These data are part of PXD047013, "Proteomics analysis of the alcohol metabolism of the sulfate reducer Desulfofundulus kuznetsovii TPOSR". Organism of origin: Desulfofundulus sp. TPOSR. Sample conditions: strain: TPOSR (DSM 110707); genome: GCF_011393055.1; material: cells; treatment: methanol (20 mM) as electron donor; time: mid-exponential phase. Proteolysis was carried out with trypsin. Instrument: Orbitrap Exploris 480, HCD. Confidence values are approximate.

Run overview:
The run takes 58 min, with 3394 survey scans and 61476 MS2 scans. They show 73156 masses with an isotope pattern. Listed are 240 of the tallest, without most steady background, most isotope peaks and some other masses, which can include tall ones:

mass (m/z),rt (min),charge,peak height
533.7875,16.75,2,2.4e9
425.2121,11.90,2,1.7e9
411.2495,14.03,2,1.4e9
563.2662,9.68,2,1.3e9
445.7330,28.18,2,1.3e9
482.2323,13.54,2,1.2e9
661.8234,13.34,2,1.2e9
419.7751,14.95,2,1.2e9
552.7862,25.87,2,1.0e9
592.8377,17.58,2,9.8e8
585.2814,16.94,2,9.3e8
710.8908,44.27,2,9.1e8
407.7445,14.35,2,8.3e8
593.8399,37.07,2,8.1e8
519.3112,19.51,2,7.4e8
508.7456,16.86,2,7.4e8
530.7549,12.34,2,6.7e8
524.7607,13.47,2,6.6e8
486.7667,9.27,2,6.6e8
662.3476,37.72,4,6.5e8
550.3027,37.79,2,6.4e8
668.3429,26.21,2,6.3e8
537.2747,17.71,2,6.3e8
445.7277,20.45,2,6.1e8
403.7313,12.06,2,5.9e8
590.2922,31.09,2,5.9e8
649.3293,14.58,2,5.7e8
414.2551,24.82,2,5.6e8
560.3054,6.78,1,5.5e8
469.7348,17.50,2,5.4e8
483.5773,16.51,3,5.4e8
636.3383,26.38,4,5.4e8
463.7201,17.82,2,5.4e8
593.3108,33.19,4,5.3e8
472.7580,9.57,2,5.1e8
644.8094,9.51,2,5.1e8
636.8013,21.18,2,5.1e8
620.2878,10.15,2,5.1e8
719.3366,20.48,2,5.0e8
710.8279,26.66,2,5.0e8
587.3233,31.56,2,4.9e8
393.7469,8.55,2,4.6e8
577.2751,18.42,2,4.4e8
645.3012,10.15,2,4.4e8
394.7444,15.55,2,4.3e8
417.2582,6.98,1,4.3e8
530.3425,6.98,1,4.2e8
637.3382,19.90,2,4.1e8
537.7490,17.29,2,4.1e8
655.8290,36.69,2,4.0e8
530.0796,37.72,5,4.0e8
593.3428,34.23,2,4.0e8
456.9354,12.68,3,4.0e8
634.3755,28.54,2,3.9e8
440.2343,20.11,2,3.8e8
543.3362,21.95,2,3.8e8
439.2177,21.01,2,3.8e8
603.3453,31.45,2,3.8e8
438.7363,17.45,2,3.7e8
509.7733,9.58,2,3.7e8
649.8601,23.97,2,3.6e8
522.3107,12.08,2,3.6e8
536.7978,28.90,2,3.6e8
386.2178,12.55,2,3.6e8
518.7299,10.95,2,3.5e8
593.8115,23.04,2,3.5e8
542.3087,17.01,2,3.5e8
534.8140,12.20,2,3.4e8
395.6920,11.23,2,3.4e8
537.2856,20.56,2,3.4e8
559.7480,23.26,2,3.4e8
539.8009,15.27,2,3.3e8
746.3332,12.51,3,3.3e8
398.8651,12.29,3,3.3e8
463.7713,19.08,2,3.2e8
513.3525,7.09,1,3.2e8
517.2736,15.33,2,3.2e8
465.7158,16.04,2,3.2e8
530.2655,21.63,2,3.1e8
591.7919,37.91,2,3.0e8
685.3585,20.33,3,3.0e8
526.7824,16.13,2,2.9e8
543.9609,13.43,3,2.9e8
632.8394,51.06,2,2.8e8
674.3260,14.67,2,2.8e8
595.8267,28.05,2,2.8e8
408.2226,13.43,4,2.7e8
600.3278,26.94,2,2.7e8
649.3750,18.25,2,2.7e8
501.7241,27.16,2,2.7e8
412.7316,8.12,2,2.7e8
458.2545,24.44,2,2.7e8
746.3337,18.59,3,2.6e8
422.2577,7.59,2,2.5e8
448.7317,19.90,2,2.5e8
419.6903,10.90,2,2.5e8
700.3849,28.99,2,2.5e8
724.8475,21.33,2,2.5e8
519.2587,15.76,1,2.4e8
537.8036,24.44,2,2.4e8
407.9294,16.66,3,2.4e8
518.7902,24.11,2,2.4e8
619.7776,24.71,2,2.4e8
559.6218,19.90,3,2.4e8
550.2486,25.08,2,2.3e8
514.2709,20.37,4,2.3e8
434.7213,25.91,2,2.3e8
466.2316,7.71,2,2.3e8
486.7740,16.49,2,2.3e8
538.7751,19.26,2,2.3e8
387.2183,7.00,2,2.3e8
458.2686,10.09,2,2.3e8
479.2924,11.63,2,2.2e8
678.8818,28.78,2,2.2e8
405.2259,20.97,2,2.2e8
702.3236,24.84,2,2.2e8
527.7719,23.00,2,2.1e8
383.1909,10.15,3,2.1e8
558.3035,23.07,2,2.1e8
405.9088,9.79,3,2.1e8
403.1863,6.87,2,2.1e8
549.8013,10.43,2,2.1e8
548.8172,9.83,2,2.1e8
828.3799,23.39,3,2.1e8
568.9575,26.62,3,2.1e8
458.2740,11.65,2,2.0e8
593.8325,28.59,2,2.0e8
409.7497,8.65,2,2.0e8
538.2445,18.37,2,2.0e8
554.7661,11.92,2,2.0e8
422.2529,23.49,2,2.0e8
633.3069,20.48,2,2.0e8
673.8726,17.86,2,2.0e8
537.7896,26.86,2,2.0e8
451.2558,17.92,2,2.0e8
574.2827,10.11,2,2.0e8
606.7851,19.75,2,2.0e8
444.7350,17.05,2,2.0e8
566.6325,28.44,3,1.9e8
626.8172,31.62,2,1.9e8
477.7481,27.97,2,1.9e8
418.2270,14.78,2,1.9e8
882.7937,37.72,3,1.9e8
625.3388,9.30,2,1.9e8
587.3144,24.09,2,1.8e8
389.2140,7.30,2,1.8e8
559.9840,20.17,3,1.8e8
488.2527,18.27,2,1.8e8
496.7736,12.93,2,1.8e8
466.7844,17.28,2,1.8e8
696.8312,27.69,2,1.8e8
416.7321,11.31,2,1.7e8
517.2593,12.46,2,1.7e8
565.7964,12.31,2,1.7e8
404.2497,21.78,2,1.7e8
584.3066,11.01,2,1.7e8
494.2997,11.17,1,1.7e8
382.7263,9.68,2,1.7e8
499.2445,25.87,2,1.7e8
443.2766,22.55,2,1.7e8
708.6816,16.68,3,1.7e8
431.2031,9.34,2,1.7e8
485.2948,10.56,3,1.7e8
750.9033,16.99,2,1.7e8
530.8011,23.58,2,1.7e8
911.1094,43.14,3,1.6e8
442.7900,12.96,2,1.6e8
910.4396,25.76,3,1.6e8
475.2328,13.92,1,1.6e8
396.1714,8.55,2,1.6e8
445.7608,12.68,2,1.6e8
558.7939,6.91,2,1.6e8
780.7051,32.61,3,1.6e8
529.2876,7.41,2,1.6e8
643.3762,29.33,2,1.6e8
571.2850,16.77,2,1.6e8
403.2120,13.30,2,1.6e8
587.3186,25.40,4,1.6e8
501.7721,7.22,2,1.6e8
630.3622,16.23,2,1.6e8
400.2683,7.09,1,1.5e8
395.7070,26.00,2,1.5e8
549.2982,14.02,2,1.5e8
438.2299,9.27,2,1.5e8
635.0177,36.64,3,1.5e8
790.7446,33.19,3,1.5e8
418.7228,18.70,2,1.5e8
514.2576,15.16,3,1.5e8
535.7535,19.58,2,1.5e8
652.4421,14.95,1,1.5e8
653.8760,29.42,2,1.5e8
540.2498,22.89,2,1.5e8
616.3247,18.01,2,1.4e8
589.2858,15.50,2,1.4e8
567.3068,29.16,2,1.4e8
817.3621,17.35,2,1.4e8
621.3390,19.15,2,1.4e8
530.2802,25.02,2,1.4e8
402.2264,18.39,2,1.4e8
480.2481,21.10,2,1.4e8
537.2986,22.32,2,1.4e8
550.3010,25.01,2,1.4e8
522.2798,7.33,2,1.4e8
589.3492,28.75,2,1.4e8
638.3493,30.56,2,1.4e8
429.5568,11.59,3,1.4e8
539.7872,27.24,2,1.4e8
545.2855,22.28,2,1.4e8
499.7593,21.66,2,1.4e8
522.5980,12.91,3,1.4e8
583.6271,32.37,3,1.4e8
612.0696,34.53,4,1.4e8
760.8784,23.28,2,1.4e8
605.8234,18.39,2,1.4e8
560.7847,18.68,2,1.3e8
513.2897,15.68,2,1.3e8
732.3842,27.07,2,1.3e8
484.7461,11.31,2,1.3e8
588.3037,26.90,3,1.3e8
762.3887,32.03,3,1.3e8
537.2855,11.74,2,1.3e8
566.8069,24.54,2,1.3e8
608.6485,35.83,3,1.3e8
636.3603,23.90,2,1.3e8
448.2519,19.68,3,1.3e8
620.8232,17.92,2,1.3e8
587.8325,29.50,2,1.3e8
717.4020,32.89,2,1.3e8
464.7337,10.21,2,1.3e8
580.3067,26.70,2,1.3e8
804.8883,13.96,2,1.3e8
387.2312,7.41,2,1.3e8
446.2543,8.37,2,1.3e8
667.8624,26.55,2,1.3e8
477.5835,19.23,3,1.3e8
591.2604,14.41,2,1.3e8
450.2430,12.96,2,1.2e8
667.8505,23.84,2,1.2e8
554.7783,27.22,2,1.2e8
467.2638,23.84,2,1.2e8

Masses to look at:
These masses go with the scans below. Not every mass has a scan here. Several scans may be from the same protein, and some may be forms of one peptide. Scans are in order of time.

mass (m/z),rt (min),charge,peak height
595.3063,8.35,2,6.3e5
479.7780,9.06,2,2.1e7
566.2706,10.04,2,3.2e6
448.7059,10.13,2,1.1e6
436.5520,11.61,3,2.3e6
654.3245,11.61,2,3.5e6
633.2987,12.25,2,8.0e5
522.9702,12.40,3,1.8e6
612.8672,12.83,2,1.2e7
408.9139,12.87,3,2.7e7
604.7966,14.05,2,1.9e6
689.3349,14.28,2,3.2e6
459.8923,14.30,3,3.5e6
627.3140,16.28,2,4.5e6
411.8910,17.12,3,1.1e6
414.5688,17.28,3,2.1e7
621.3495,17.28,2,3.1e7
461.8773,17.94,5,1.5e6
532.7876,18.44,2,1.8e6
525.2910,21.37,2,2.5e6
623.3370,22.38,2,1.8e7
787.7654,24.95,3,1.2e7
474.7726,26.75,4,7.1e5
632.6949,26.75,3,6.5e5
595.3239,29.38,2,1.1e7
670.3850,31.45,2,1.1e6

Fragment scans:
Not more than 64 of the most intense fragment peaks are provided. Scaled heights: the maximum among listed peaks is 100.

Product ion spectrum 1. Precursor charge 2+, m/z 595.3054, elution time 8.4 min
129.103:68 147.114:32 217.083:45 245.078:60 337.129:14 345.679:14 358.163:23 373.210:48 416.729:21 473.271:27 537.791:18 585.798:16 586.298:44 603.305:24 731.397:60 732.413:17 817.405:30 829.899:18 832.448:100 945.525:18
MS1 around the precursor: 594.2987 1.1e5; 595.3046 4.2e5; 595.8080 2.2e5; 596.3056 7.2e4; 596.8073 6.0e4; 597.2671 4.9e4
Fragment assignments: 147.114 (y1) | 373.210 (y3) | 603.305 (y5) | 731.397 (y6) | 832.448 (y7) | 416.729 (y7^2) | 945.525 (y8) | 473.271 (y8^2) | 537.791 (y9^2) | 245.078 (b2) | 358.163 (b3) | 817.405 (b7) | 129.103 (y1-H2O) | 217.083 (a2) | 586.298 (precursor-H2O^2)
Best match: DEITKTEPEK - confident

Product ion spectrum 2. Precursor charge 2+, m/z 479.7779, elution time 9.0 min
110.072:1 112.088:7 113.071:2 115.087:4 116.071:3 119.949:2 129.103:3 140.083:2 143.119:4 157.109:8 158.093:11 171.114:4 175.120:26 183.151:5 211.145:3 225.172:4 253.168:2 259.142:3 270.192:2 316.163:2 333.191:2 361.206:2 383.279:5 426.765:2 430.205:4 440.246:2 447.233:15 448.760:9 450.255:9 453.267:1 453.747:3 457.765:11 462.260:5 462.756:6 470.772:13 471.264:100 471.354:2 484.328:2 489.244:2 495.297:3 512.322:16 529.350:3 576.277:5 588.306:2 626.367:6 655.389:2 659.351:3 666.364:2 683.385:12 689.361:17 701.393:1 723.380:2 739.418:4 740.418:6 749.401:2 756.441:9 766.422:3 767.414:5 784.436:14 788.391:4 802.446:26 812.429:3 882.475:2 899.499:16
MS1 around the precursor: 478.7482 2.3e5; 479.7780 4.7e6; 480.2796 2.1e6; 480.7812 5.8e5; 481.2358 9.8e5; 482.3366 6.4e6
Fragment assignments: 175.120 (y1) | 333.191 (y3) | 447.233 (y4) | 576.277 (y5) | 689.361 (y6) | 802.446 (y7) | 270.192 (b2) | 383.279 (b3) | 512.322 (b4) | 626.367 (b5) | 683.385 (b6) | 784.436 (b7) | 157.109 (y1-H2O) | 158.093 (y1-NH3) | 259.142 (y2-NH3) | 316.163 (y3-NH3) | 430.205 (y4-NH3) | 253.168 (b2-NH3) | 495.297 (b4-NH3) | 666.364 (b6-NH3) | 766.422 (b7-H2O) | 767.414 (b7-NH3) | 484.328 (a4) | 655.389 (a6) | 756.441 (a7) | 470.772 (precursor-H2O^2) | 471.264 (precursor-NH3^2) | 112.088 (immonium R-NH3)
Best match: RLLENGTR - confident

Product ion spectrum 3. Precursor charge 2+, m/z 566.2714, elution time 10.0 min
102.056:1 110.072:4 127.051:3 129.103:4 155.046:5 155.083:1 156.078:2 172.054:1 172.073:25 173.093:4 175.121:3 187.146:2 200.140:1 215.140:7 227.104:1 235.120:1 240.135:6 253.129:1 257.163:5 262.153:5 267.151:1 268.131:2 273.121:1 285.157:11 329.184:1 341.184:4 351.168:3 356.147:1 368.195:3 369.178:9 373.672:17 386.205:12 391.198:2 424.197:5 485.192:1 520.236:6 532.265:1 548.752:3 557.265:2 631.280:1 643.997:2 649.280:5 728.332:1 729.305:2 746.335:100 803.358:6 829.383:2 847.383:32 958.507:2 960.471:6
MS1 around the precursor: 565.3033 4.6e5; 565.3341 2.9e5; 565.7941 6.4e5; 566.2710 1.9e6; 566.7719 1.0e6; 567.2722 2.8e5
Fragment assignments: 175.121 (y1) | 262.153 (y2) | 391.198 (y3) | 520.236 (y4) | 649.280 (y5) | 746.335 (y6) | 373.672 (y6^2) | 847.383 (y7) | 424.197 (y7^2) | 960.471 (y8) | 172.073 (b2) | 285.157 (b3) | 386.205 (b4) | 728.332 (y6-H2O) | 729.305 (y6-NH3) | 155.046 (b2-NH3) | 268.131 (b3-NH3) | 368.195 (b4-H2O) | 369.178 (b4-NH3) | 257.163 (a3) | 557.265 (precursor-H2O^2) | 187.146 (int(IT-CO)) | 215.140 (int(IT)) | 227.104 (int(PE)) | 329.184 (int(NIT)) | 356.147 (int(PEE)) | 485.192 (int(PEEE)) | 102.056 (immonium E)
Best match: GNITPEEESR - confident

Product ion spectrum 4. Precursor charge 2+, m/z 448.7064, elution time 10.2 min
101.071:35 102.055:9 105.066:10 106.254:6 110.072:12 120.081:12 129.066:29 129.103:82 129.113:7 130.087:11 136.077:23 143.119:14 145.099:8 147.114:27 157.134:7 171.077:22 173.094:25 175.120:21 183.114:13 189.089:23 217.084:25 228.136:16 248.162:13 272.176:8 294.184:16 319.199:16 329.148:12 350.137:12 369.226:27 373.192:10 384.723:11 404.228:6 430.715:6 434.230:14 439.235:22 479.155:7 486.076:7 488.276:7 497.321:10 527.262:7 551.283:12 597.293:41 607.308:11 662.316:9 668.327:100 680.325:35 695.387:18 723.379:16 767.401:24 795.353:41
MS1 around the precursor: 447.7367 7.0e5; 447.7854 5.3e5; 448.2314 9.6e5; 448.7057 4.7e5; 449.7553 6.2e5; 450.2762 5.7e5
Fragment assignments: 147.114 (y1) | 294.184 (y2) | 551.283 (y4) | 680.325 (y5) | 795.353 (y6) | 217.084 (b2) | 129.103 (y1-H2O) | 130.087 (y1-NH3) | 404.228 (y3-H2O) | 662.316 (y5-H2O) | 189.089 (a2) | 101.071 (immonium Q) | 102.055 (immonium E) | 120.081 (immonium F)
Best match: TDEEQFK - confident

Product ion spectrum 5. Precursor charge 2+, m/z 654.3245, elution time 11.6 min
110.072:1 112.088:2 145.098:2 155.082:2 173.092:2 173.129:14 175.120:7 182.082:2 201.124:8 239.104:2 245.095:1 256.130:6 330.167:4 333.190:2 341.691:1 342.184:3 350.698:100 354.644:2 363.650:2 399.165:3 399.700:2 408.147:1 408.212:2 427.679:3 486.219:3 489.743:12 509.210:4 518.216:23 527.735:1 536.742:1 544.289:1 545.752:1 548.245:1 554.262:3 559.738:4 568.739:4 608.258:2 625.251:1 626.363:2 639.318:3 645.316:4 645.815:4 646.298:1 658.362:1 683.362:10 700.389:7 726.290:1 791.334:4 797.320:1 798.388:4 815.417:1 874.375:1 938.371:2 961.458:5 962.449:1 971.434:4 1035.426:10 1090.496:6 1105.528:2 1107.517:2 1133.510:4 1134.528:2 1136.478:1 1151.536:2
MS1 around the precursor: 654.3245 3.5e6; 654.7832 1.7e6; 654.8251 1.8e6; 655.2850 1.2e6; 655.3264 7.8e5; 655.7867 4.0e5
Fragment assignments: 175.120 (y1) | 333.190 (y3) | 700.389 (y6) | 350.698 (y6^2) | 815.417 (y7) | 408.212 (y7^2) | 489.743 (y8^2) | 1107.517 (y9) | 554.262 (y9^2) | 201.124 (b2) | 330.167 (b3) | 608.258 (b5) | 683.362 (y6-NH3) | 341.691 (y6-H2O^2) | 342.184 (y6-NH3^2) | 798.388 (y7-NH3) | 399.700 (y7-NH3^2) | 961.458 (y8-NH3) | 1090.496 (y9-NH3) | 545.752 (y9-NH3^2) | 173.129 (a2) | 645.316 (precursor-H2O^2) | 645.815 (precursor-NH3^2) | 112.088 (immonium R-NH3)
Best match: SIEYDPNRSAR - confident

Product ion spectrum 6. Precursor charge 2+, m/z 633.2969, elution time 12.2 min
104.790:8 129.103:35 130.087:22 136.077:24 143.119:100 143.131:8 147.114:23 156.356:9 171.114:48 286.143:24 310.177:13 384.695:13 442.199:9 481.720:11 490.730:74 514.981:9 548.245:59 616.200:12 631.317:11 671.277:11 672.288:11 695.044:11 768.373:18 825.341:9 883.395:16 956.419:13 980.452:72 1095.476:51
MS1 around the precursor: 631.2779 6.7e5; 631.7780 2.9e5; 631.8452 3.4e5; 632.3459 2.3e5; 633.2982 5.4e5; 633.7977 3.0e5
Fragment assignments: 147.114 (y1) | 310.177 (y2) | 631.317 (y5) | 768.373 (y6) | 384.695 (y6^2) | 883.395 (y7) | 442.199 (y7^2) | 980.452 (y8) | 490.730 (y8^2) | 1095.476 (y9) | 548.245 (y9^2) | 171.114 (b2) | 286.143 (b3) | 956.419 (b9) | 129.103 (y1-H2O) | 130.087 (y1-NH3) | 481.720 (y8-H2O^2) | 143.119 (a2) | 136.077 (immonium Y)
Best match: AVDPDHASYYK - confident

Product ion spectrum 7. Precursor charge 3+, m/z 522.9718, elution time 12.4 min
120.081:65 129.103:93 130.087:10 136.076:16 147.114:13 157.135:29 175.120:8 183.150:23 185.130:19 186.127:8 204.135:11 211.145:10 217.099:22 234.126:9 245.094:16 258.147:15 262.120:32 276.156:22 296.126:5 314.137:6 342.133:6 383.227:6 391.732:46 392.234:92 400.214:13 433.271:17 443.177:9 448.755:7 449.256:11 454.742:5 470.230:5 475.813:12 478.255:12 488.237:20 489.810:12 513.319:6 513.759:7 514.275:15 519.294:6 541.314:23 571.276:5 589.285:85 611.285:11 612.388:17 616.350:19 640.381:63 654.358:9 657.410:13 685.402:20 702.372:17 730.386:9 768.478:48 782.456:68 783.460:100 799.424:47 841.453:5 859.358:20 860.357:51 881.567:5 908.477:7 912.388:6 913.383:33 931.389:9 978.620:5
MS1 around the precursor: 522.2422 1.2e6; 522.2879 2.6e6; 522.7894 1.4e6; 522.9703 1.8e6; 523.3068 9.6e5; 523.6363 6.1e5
Fragment assignments: 147.114 (y1) | 276.156 (y2) | 589.285 (y5) | 702.372 (y6) | 799.424 (y7) | 400.214 (y7^2) | 541.314 (b5) | 640.381 (b6) | 768.478 (b7) | 433.271 (b8^2) | 978.620 (b9) | 489.810 (b9^2) | 129.103 (y1-H2O) | 130.087 (y1-NH3) | 258.147 (y2-H2O) | 571.276 (y5-H2O) | 513.319 (a5) | 612.388 (a6) | 296.126 (int(PSE-H2O)) | 314.137 (int(PSE)) | 443.177 (int(PSEE))
Best match: GERVVVKPLPSEEK - confident

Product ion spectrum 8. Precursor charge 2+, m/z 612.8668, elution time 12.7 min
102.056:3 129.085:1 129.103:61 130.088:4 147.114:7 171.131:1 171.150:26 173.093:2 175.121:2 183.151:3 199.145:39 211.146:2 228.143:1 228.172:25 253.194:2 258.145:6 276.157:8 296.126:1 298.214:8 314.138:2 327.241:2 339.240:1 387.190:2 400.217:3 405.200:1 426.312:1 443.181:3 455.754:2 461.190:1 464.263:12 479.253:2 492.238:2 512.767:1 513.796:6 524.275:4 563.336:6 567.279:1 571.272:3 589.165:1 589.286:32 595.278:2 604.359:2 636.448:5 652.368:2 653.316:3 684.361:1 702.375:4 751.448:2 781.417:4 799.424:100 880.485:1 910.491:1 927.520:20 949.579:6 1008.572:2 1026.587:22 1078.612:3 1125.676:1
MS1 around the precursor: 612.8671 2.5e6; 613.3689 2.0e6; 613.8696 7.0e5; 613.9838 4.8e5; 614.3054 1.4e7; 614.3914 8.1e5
Compared with scan 7, this peptide measures about 342.17 Da lighter. Shared peaks include scan 7's y1, y2, y5, y6, y7 and y7^2. Moved by the same mass: that scan's b5 to 199.145 (b2 here), b6 to 298.214 (b3 here), b7 to 426.312 (b4 here), b9 to 636.448 (b6 here).
Fragment assignments: 147.114 (y1) | 276.157 (y2) | 405.200 (y3) | 492.238 (y4) | 589.286 (y5) | 702.375 (y6) | 799.424 (y7) | 400.217 (y7^2) | 927.520 (y8) | 464.263 (y8^2) | 1026.587 (y9) | 513.796 (y9^2) | 563.336 (y10^2) | 199.145 (b2) | 298.214 (b3) | 426.312 (b4) | 636.448 (b6) | 949.579 (b9) | 1078.612 (b10) | 129.103 (y1-H2O) | 130.088 (y1-NH3) | 258.145 (y2-H2O) | 387.190 (y3-H2O) | 571.272 (y5-H2O) | 684.361 (y6-H2O) | 781.417 (y7-H2O) | 910.491 (y8-NH3) | 455.754 (y8-NH3^2) | 1008.572 (y9-H2O) | 171.150 (a2) | 604.359 (precursor-NH3^2) | 183.151 (int(PL-CO)) | 211.146 (int(PL)) | 228.172 (int(VK)) | 296.126 (int(PSE-H2O)) | 314.138 (int(PSE)) | 327.241 (int(VVK)) | 339.240 (int(KPL)) | 443.181 (int(PSEE)) | 524.275 (int(PLPSE)) | 653.316 (int(PLPSEE)) | 102.056 (immonium E)
Best match: VVVKPLPSEEK - confident

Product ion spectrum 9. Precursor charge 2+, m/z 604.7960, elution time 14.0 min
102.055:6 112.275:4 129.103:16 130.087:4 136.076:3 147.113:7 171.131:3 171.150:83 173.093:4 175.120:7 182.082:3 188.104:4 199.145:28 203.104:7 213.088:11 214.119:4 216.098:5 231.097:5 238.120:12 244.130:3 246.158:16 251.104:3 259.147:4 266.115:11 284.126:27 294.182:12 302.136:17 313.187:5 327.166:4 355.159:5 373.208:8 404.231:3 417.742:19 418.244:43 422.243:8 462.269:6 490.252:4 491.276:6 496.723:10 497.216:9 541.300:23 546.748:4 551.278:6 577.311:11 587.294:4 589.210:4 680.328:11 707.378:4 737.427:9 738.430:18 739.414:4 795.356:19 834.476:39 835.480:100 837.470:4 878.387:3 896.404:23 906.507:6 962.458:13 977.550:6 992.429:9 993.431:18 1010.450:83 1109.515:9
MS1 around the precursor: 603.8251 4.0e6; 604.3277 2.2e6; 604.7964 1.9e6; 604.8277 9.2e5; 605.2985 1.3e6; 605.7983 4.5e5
Against scan 4, this peptide measures about 312.18 Da heavier. Recurring here: scan 4's y1, y2, y4, y5 and y6.
Fragment assignments: 147.113 (y1) | 294.182 (y2) | 422.243 (y3) | 551.278 (y4) | 680.328 (y5) | 795.356 (y6) | 896.404 (y7) | 1010.450 (y8) | 1109.515 (y9) | 199.145 (b2) | 313.187 (b3) | 129.103 (y1-H2O) | 130.087 (y1-NH3) | 404.231 (y3-H2O) | 878.387 (y7-H2O) | 992.429 (y8-H2O) | 993.431 (y8-NH3) | 496.723 (y8-H2O^2) | 497.216 (y8-NH3^2) | 546.748 (y9-NH3^2) | 171.150 (a2) | 188.104 (int(NT-CO)) | 214.119 (int(VN)) | 216.098 (int(NT)) | 102.055 (immonium E)
Best match: VVNTDEEQFK - confident

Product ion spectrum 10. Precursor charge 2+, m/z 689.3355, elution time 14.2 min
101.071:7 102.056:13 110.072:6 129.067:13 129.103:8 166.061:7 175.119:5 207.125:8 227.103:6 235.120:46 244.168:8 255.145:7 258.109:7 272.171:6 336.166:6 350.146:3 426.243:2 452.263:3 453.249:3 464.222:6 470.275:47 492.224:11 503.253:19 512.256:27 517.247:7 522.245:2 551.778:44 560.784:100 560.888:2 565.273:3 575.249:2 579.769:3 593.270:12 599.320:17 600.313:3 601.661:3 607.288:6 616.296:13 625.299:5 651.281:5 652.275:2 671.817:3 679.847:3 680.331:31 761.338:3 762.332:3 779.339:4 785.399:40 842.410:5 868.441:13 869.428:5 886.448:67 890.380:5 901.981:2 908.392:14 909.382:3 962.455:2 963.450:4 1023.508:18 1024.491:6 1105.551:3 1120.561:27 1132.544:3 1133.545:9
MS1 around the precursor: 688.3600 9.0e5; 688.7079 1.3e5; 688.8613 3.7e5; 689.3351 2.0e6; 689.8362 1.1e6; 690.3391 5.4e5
Fragment assignments: 175.119 (y1) | 272.171 (y2) | 470.275 (y4) | 599.320 (y5) | 785.399 (y6) | 886.448 (y7) | 1023.508 (y8) | 512.256 (y8^2) | 1120.561 (y9) | 560.784 (y9^2) | 625.299 (y10^2) | 129.067 (b2) | 258.109 (b3) | 492.224 (b5) | 593.270 (b6) | 908.392 (b8) | 255.145 (y2-NH3) | 452.263 (y4-H2O) | 453.249 (y4-NH3) | 868.441 (y7-H2O) | 869.428 (y7-NH3) | 503.253 (y8-H2O^2) | 551.778 (y9-H2O^2) | 616.296 (y10-H2O^2) | 761.338 (b7-H2O) | 890.380 (b8-H2O) | 101.071 (a2) | 565.273 (a6) | 680.331 (precursor-H2O^2) | 207.125 (int(PH-CO)) | 227.103 (int(EP)) | 235.120 (int(PH)) | 336.166 (int(PHT)) | 102.056 (immonium E) | 110.072 (immonium H)
Best match: GAEPHTWEPTPR - confident

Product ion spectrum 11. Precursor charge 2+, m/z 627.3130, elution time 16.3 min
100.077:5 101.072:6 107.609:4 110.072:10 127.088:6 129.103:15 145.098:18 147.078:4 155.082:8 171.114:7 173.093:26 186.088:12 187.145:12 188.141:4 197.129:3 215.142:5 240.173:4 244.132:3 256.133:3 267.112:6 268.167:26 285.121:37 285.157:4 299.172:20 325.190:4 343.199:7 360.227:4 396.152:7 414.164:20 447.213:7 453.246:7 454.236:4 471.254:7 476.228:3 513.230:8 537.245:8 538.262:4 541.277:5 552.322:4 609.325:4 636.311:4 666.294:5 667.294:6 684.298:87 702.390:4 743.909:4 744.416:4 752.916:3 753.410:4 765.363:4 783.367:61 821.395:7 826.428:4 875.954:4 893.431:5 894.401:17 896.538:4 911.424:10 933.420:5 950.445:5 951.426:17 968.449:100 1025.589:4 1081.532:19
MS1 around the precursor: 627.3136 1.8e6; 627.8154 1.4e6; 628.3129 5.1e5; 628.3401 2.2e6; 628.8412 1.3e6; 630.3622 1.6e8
Fragment assignments: 285.121 (y2) | 414.164 (y3) | 513.230 (y4) | 684.298 (y6) | 783.367 (y7) | 911.424 (y8) | 968.449 (y9) | 1081.532 (y10) | 173.093 (b2) | 343.199 (b4) | 471.254 (b5) | 267.112 (y2-H2O) | 396.152 (y3-H2O) | 765.363 (y7-H2O) | 894.401 (y8-NH3) | 447.213 (y8-H2O^2) | 950.445 (y9-H2O) | 951.426 (y9-NH3) | 155.082 (b2-H2O) | 268.167 (b3-H2O) | 325.190 (b4-H2O) | 453.246 (b5-H2O) | 454.236 (b5-NH3) | 552.322 (b6-H2O) | 145.098 (a2) | 171.114 (int(IG)) | 186.088 (int(GQ)) | 187.145 (int(TI-CO)) | 197.129 (int(TI-H2O)) | 215.142 (int(TI)) | 285.157 (int(GQV)) | 299.172 (int(IGQ)) | 101.072 (immonium Q) | 110.072 (immonium H)
Best match: ATIGQVGNVEHE - confident

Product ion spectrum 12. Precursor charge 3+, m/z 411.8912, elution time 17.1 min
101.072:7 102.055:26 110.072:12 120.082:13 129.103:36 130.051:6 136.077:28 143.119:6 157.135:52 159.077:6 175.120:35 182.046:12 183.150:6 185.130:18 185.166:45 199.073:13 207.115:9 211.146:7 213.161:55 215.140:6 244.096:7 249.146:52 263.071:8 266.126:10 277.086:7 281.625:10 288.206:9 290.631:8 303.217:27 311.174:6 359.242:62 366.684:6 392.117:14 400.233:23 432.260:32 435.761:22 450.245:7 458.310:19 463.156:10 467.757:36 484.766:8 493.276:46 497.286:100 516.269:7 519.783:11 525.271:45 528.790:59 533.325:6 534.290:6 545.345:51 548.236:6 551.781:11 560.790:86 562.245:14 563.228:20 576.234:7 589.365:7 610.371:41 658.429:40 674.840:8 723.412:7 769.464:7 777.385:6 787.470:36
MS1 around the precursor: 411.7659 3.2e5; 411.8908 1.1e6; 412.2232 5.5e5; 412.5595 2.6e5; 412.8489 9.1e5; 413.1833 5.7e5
Fragment assignments: 175.120 (y1) | 303.217 (y2) | 432.260 (y3) | 545.345 (y4) | 658.429 (y5) | 787.470 (y6) | 467.757 (y7^2) | 525.271 (y8^2) | 560.790 (y9^2) | 185.130 (b2) | 576.234 (b5) | 769.464 (y6-H2O) | 435.761 (y7-CH4SO^2) | 493.276 (y8-CH4SO^2) | 516.269 (y8-H2O^2) | 528.790 (y9-CH4SO^2) | 551.781 (y9-H2O^2) | 157.135 (a2) | 392.117 (int(DM(+15.99)E)) | 463.156 (int(ADM(+15.99)E)) | 102.055 (immonium E)
Best match: LADM(+15.99)ELLEKR - confident

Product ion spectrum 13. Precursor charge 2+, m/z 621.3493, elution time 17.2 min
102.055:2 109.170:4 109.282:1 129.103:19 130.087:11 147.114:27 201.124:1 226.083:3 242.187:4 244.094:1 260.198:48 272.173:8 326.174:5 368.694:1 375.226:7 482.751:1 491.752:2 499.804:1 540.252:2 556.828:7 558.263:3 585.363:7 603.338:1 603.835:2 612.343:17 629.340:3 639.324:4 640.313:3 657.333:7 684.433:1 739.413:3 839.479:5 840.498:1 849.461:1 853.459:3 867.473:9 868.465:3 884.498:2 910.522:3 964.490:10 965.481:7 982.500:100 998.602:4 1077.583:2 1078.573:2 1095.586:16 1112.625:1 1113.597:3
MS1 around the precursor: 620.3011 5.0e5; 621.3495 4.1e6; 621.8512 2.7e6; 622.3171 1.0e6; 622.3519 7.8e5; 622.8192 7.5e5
Fragment assignments: 147.114 (y1) | 260.198 (y2) | 375.226 (y3) | 585.363 (y5) | 684.433 (y6) | 998.602 (y9) | 499.804 (y9^2) | 556.828 (y10^2) | 244.094 (b2) | 558.263 (b5) | 657.333 (b6) | 867.473 (b8) | 982.500 (b9) | 491.752 (b9^2) | 1095.586 (b10) | 129.103 (y1-H2O) | 130.087 (y1-NH3) | 242.187 (y2-H2O) | 226.083 (b2-H2O) | 540.252 (b5-H2O) | 639.324 (b6-H2O) | 640.313 (b6-NH3) | 368.694 (b7-H2O^2) | 849.461 (b8-H2O) | 964.490 (b9-H2O) | 965.481 (b9-NH3) | 482.751 (b9-H2O^2) | 1077.583 (b10-H2O) | 102.055 (a1) | 629.340 (a6) | 839.479 (a8) | 612.343 (precursor-H2O^2) | 326.174 (int(PID))
Best match: ENGTRVPIDLK - confident

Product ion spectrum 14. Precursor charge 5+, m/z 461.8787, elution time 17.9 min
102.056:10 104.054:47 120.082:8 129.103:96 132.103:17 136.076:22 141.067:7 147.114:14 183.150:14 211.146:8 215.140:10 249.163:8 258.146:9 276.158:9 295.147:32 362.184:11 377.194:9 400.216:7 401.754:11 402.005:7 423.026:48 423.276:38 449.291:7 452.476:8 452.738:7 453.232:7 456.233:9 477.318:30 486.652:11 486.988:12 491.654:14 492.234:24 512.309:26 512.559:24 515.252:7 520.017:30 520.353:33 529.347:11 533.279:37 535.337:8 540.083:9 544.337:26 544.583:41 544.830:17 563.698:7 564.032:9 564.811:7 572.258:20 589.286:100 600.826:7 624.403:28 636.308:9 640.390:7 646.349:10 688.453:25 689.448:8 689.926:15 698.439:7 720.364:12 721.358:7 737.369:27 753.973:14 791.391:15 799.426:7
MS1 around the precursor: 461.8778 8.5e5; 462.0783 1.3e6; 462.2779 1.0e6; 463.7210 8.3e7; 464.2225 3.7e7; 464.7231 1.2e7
Against scan 7, this peptide measures about 738.46 Da heavier. The peaks in common include that scan's y1, y2, y5, y7 and y7^2.
Fragment assignments: 147.114 (y1) | 276.158 (y2) | 492.234 (y4) | 589.286 (y5) | 295.147 (y5^2) | 799.426 (y7) | 400.216 (y7^2) | 640.390 (b11^2) | 689.926 (b12^2) | 753.973 (b13^2) | 535.337 (b14^3) | 129.103 (y1-H2O) | 258.146 (y2-H2O) | 572.258 (y5-NH3) | 512.309 (b4-NH3) | 102.056 (immonium E) | 104.054 (immonium M)
Best match: MKIRPLGERVVVKPLPSEEK - probable

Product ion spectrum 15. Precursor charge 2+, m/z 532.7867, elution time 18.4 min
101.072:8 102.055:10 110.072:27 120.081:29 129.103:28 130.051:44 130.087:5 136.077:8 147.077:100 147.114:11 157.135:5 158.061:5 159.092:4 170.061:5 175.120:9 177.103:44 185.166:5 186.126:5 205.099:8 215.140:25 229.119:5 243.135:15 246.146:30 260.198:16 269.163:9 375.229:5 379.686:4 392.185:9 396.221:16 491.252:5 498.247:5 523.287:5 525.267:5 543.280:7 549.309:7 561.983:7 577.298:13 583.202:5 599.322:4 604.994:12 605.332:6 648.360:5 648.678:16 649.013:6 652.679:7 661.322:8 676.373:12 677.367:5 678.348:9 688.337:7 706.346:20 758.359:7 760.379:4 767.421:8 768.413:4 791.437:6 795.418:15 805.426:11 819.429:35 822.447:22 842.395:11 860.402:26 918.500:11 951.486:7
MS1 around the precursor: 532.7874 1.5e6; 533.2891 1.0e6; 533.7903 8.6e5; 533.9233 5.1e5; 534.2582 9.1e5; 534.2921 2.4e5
Fragment assignments: 147.077 (y1) | 246.146 (y2) | 822.447 (y7) | 951.486 (y8) | 243.135 (b2) | 543.280 (b5) | 706.346 (b6) | 819.429 (b7) | 918.500 (b8) | 130.051 (y1-NH3) | 229.119 (y2-NH3) | 525.267 (b5-H2O) | 688.337 (b6-H2O) | 215.140 (a2) | 678.348 (a6) | 791.437 (a7) | 186.126 (int(GK)) | 392.185 (int(DYI)) | 491.252 (int(DYIV)) | 101.072 (immonium Q) | 102.055 (immonium E) | 136.077 (immonium Y)
Best match: LEGKDYIVQ - confident

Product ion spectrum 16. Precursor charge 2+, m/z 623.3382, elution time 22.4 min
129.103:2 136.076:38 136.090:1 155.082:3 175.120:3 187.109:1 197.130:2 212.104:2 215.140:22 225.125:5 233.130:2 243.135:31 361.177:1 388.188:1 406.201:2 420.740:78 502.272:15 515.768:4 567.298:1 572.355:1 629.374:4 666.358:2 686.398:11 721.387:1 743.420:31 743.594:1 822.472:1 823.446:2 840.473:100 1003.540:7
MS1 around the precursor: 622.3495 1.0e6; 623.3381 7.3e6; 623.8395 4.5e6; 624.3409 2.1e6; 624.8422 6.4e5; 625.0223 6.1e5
Fragment assignments: 175.120 (y1) | 572.355 (y5) | 629.374 (y6) | 686.398 (y7) | 743.420 (y8) | 840.473 (y9) | 420.740 (y9^2) | 1003.540 (y10) | 502.272 (y10^2) | 243.135 (b2) | 406.201 (b3) | 823.446 (y9-NH3) | 225.125 (b2-H2O) | 388.188 (b3-H2O) | 215.140 (a2) | 155.082 (int(PG)) | 212.104 (int(PGG)) | 136.076 (immonium Y)
Best match: ELYPGGGGQLVR - confident

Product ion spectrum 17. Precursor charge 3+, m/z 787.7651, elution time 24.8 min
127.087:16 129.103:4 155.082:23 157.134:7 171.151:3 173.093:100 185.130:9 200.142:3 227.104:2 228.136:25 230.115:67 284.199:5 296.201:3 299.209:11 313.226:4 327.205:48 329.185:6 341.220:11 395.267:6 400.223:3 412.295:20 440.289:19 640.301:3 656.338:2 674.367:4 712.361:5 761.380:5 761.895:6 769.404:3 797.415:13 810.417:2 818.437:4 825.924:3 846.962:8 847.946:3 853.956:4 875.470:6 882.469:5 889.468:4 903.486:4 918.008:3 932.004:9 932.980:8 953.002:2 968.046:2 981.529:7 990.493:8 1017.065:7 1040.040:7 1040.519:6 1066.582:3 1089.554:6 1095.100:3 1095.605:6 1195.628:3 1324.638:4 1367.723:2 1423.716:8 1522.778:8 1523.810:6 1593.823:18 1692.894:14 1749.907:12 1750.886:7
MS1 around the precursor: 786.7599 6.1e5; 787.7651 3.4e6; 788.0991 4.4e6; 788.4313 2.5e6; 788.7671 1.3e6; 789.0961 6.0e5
Fragment assignments: 173.093 (y2) | 230.115 (y3) | 329.185 (y4) | 400.223 (y5) | 1523.810 (y15) | 228.136 (b3) | 327.205 (b4) | 440.289 (b5) | 1095.605 (b11) | 882.469 (b17^2) | 932.004 (b18^2) | 981.529 (b19^2) | 1017.065 (b20^2) | 1066.582 (b21^2) | 1095.100 (b22^2) | 155.082 (y2-H2O) | 953.002 (y19-NH3^2) | 200.142 (a3) | 299.209 (a4) | 412.295 (a5) | 227.104 (int(PE)) | 640.301 (int(PQEGEV))
Best match: GGIVLPETAKEKPQEGEVVAVGPG - probable

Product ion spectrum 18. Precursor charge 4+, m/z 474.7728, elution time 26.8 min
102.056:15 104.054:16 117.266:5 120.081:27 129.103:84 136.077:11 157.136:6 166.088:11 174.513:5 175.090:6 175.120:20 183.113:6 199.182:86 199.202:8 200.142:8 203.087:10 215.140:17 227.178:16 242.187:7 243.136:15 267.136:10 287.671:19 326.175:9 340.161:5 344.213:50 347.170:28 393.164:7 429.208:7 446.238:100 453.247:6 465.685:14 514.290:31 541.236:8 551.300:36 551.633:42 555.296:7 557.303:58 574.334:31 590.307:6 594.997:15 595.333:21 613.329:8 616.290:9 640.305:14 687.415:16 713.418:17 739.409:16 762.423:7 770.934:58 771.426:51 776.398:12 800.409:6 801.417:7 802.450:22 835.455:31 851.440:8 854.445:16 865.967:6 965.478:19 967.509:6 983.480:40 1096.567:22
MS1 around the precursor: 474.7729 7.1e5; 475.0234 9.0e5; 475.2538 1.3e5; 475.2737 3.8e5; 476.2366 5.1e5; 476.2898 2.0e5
Fragment assignments: 175.120 (y1) | 347.170 (y3) | 446.238 (y4) | 574.334 (y5) | 287.671 (y5^2) | 687.415 (y6) | 344.213 (y6^2) | 802.450 (y7) | 713.418 (y13^2) | 770.934 (y14^2) | 514.290 (y14^3) | 835.455 (y15^2) | 557.303 (y15^3) | 594.997 (y16^3) | 227.178 (b2) | 429.208 (y4-NH3) | 762.423 (y14-NH3^2) | 199.182 (a2) | 215.140 (int(LE-CO)) | 242.187 (int(LK)) | 243.136 (int(LE)) | 326.175 (int(PID)) | 102.056 (immonium E) | 595.333 (y16^3 iso1)
Best match: LLEN(+0.98)GTRVPIDLKVGDR - confident

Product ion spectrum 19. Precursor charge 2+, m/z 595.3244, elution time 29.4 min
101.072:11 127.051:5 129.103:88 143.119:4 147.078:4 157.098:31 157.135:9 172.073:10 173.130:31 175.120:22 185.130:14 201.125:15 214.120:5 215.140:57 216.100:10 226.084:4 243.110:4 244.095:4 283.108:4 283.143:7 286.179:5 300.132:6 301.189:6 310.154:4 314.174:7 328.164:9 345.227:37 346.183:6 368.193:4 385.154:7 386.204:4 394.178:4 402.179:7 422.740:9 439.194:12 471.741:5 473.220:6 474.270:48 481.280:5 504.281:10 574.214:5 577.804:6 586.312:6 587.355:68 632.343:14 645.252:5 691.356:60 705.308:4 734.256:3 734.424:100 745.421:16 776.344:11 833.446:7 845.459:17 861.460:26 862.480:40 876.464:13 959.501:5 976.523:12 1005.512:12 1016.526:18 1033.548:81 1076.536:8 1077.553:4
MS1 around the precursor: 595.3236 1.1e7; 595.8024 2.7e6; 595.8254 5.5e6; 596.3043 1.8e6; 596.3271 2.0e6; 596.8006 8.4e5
Fragment assignments: 175.120 (y1) | 345.227 (y3) | 474.270 (y4) | 587.355 (y5) | 734.424 (y6) | 862.480 (y7) | 976.523 (y8) | 1033.548 (y9) | 157.098 (b2) | 214.120 (b3) | 328.164 (b4) | 845.459 (y7-NH3) | 422.740 (y7-H2O^2) | 959.501 (y8-NH3) | 1016.526 (y9-NH3) | 310.154 (b4-H2O) | 439.194 (b5-NH3) | 129.103 (a2) | 172.073 (int(GN)) | 243.110 (int(NQ)) | 300.132 (int(GNQ)) | 101.072 (immonium Q)
Best match: GVGNQFLEGIR - confident

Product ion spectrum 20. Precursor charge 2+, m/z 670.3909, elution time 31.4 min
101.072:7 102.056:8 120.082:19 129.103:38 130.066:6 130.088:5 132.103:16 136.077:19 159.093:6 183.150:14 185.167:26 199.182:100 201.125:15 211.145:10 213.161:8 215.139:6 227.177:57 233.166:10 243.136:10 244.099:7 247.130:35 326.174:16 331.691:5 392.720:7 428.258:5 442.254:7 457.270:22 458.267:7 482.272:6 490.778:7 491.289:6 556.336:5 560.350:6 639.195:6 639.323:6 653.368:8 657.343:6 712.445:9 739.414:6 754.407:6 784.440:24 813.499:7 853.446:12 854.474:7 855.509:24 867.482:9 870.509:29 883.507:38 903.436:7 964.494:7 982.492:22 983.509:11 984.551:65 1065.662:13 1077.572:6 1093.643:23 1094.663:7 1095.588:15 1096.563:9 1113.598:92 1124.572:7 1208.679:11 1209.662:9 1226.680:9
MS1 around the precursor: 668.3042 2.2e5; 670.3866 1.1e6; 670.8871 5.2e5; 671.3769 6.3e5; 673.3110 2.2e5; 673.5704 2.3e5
Fragment assignments: 132.103 (y1) | 247.130 (y2) | 457.270 (y4) | 556.336 (y5) | 712.445 (y6) | 813.499 (y7) | 870.509 (y8) | 984.551 (y9) | 1113.598 (y10) | 1226.680 (y11) | 227.177 (b2) | 784.440 (b7) | 392.720 (b7^2) | 883.507 (b8) | 442.254 (b8^2) | 490.778 (b9^2) | 1093.643 (b10) | 1208.679 (b11) | 1095.588 (y10-H2O) | 1096.563 (y10-NH3) | 1209.662 (y11-NH3) | 482.272 (b9-NH3^2) | 199.182 (a2) | 855.509 (a8) | 183.150 (int(PI-CO)) | 211.145 (int(PI)) | 215.139 (int(LE-CO)) | 243.136 (int(LE)) | 326.174 (int(PID)) | 102.056 (immonium E)
Best match: LLENGTRVPIDL - probable

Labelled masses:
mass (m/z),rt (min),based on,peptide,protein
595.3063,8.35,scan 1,DEITKTEPEK,rplB
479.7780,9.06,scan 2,RLLENGTR,groES
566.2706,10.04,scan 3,GNITPEEESR,Zinc transport system substrate-binding protein (A0A1M6HM04)
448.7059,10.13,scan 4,TDEEQFK,ychF
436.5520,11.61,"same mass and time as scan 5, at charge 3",SIEYDPNRSAR,rplB
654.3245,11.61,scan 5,SIEYDPNRSAR,rplB
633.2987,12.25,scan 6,AVDPDHASYYK,Zinc transport system substrate-binding protein (A0A1M6HM04)
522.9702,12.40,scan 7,GERVVVKPLPSEEK,groES
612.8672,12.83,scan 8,VVVKPLPSEEK,groES
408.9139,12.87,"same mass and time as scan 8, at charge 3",VVVKPLPSEEK,groES
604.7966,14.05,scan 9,VVNTDEEQFK,ychF
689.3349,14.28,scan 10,GAEPHTWEPTPR,Zinc transport system substrate-binding protein (A0A1M6HM04)
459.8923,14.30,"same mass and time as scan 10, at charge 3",GAEPHTWEPTPR,Zinc transport system substrate-binding protein (A0A1M6HM04)
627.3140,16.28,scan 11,ATIGQVGNVEHE,rplB
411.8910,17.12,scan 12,LADM(+15.99)ELLEKR,ychF
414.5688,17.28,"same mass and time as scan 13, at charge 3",ENGTRVPIDLK,groES
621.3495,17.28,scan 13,ENGTRVPIDLK,groES
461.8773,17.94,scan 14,MKIRPLGERVVVKPLPSEEK,groES
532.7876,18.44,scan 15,LEGKDYIVQ,ychF
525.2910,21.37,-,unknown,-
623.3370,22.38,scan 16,ELYPGGGGQLVR,rplB
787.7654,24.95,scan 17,GGIVLPETAKEKPQEGEVVAVGPG,groES
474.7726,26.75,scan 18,LLEN(+0.98)GTRVPIDLKVGDR,groES
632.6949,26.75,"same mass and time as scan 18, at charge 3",LLEN(+0.98)GTRVPIDLKVGDR,groES
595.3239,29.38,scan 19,GVGNQFLEGIR,ychF
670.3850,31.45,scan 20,LLENGTRVPIDL,groES

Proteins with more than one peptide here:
- Scans 1, 5, 11 and 16: 4 peptides of Large ribosomal subunit protein uL2 (rplB, A0A1M6G831, Desulfofundulus thermosubterraneus). These scans cover residues 22-31, 80-90, 145-156 and 190-201 of its 274 residues.
- Scans 2, 7, 8, 13, 14, 17, 18 and 20: 8 peptides of Co-chaperonin GroES (groES, A0A1M6E6F8, Desulfofundulus thermosubterraneus). These scans cover residues 1-20 and 23-64 of its 96 residues.
- Scans 3, 6 and 10: 3 peptides of Zinc transport system substrate-binding protein (SAMN02745219_02043, A0A1M6HM04, Desulfofundulus thermosubterraneus). These scans cover residues 65-76, 168-178 and 286-295 of its 318 residues.
- Scans 4, 9, 12, 15 and 19: 5 peptides of Ribosome-binding ATPase YchF (ychF, A0A1M6IJ80, Desulfofundulus thermosubterraneus). These scans cover residues 84-94, 133-142, 203-212 and 344-352 of its 363 residues.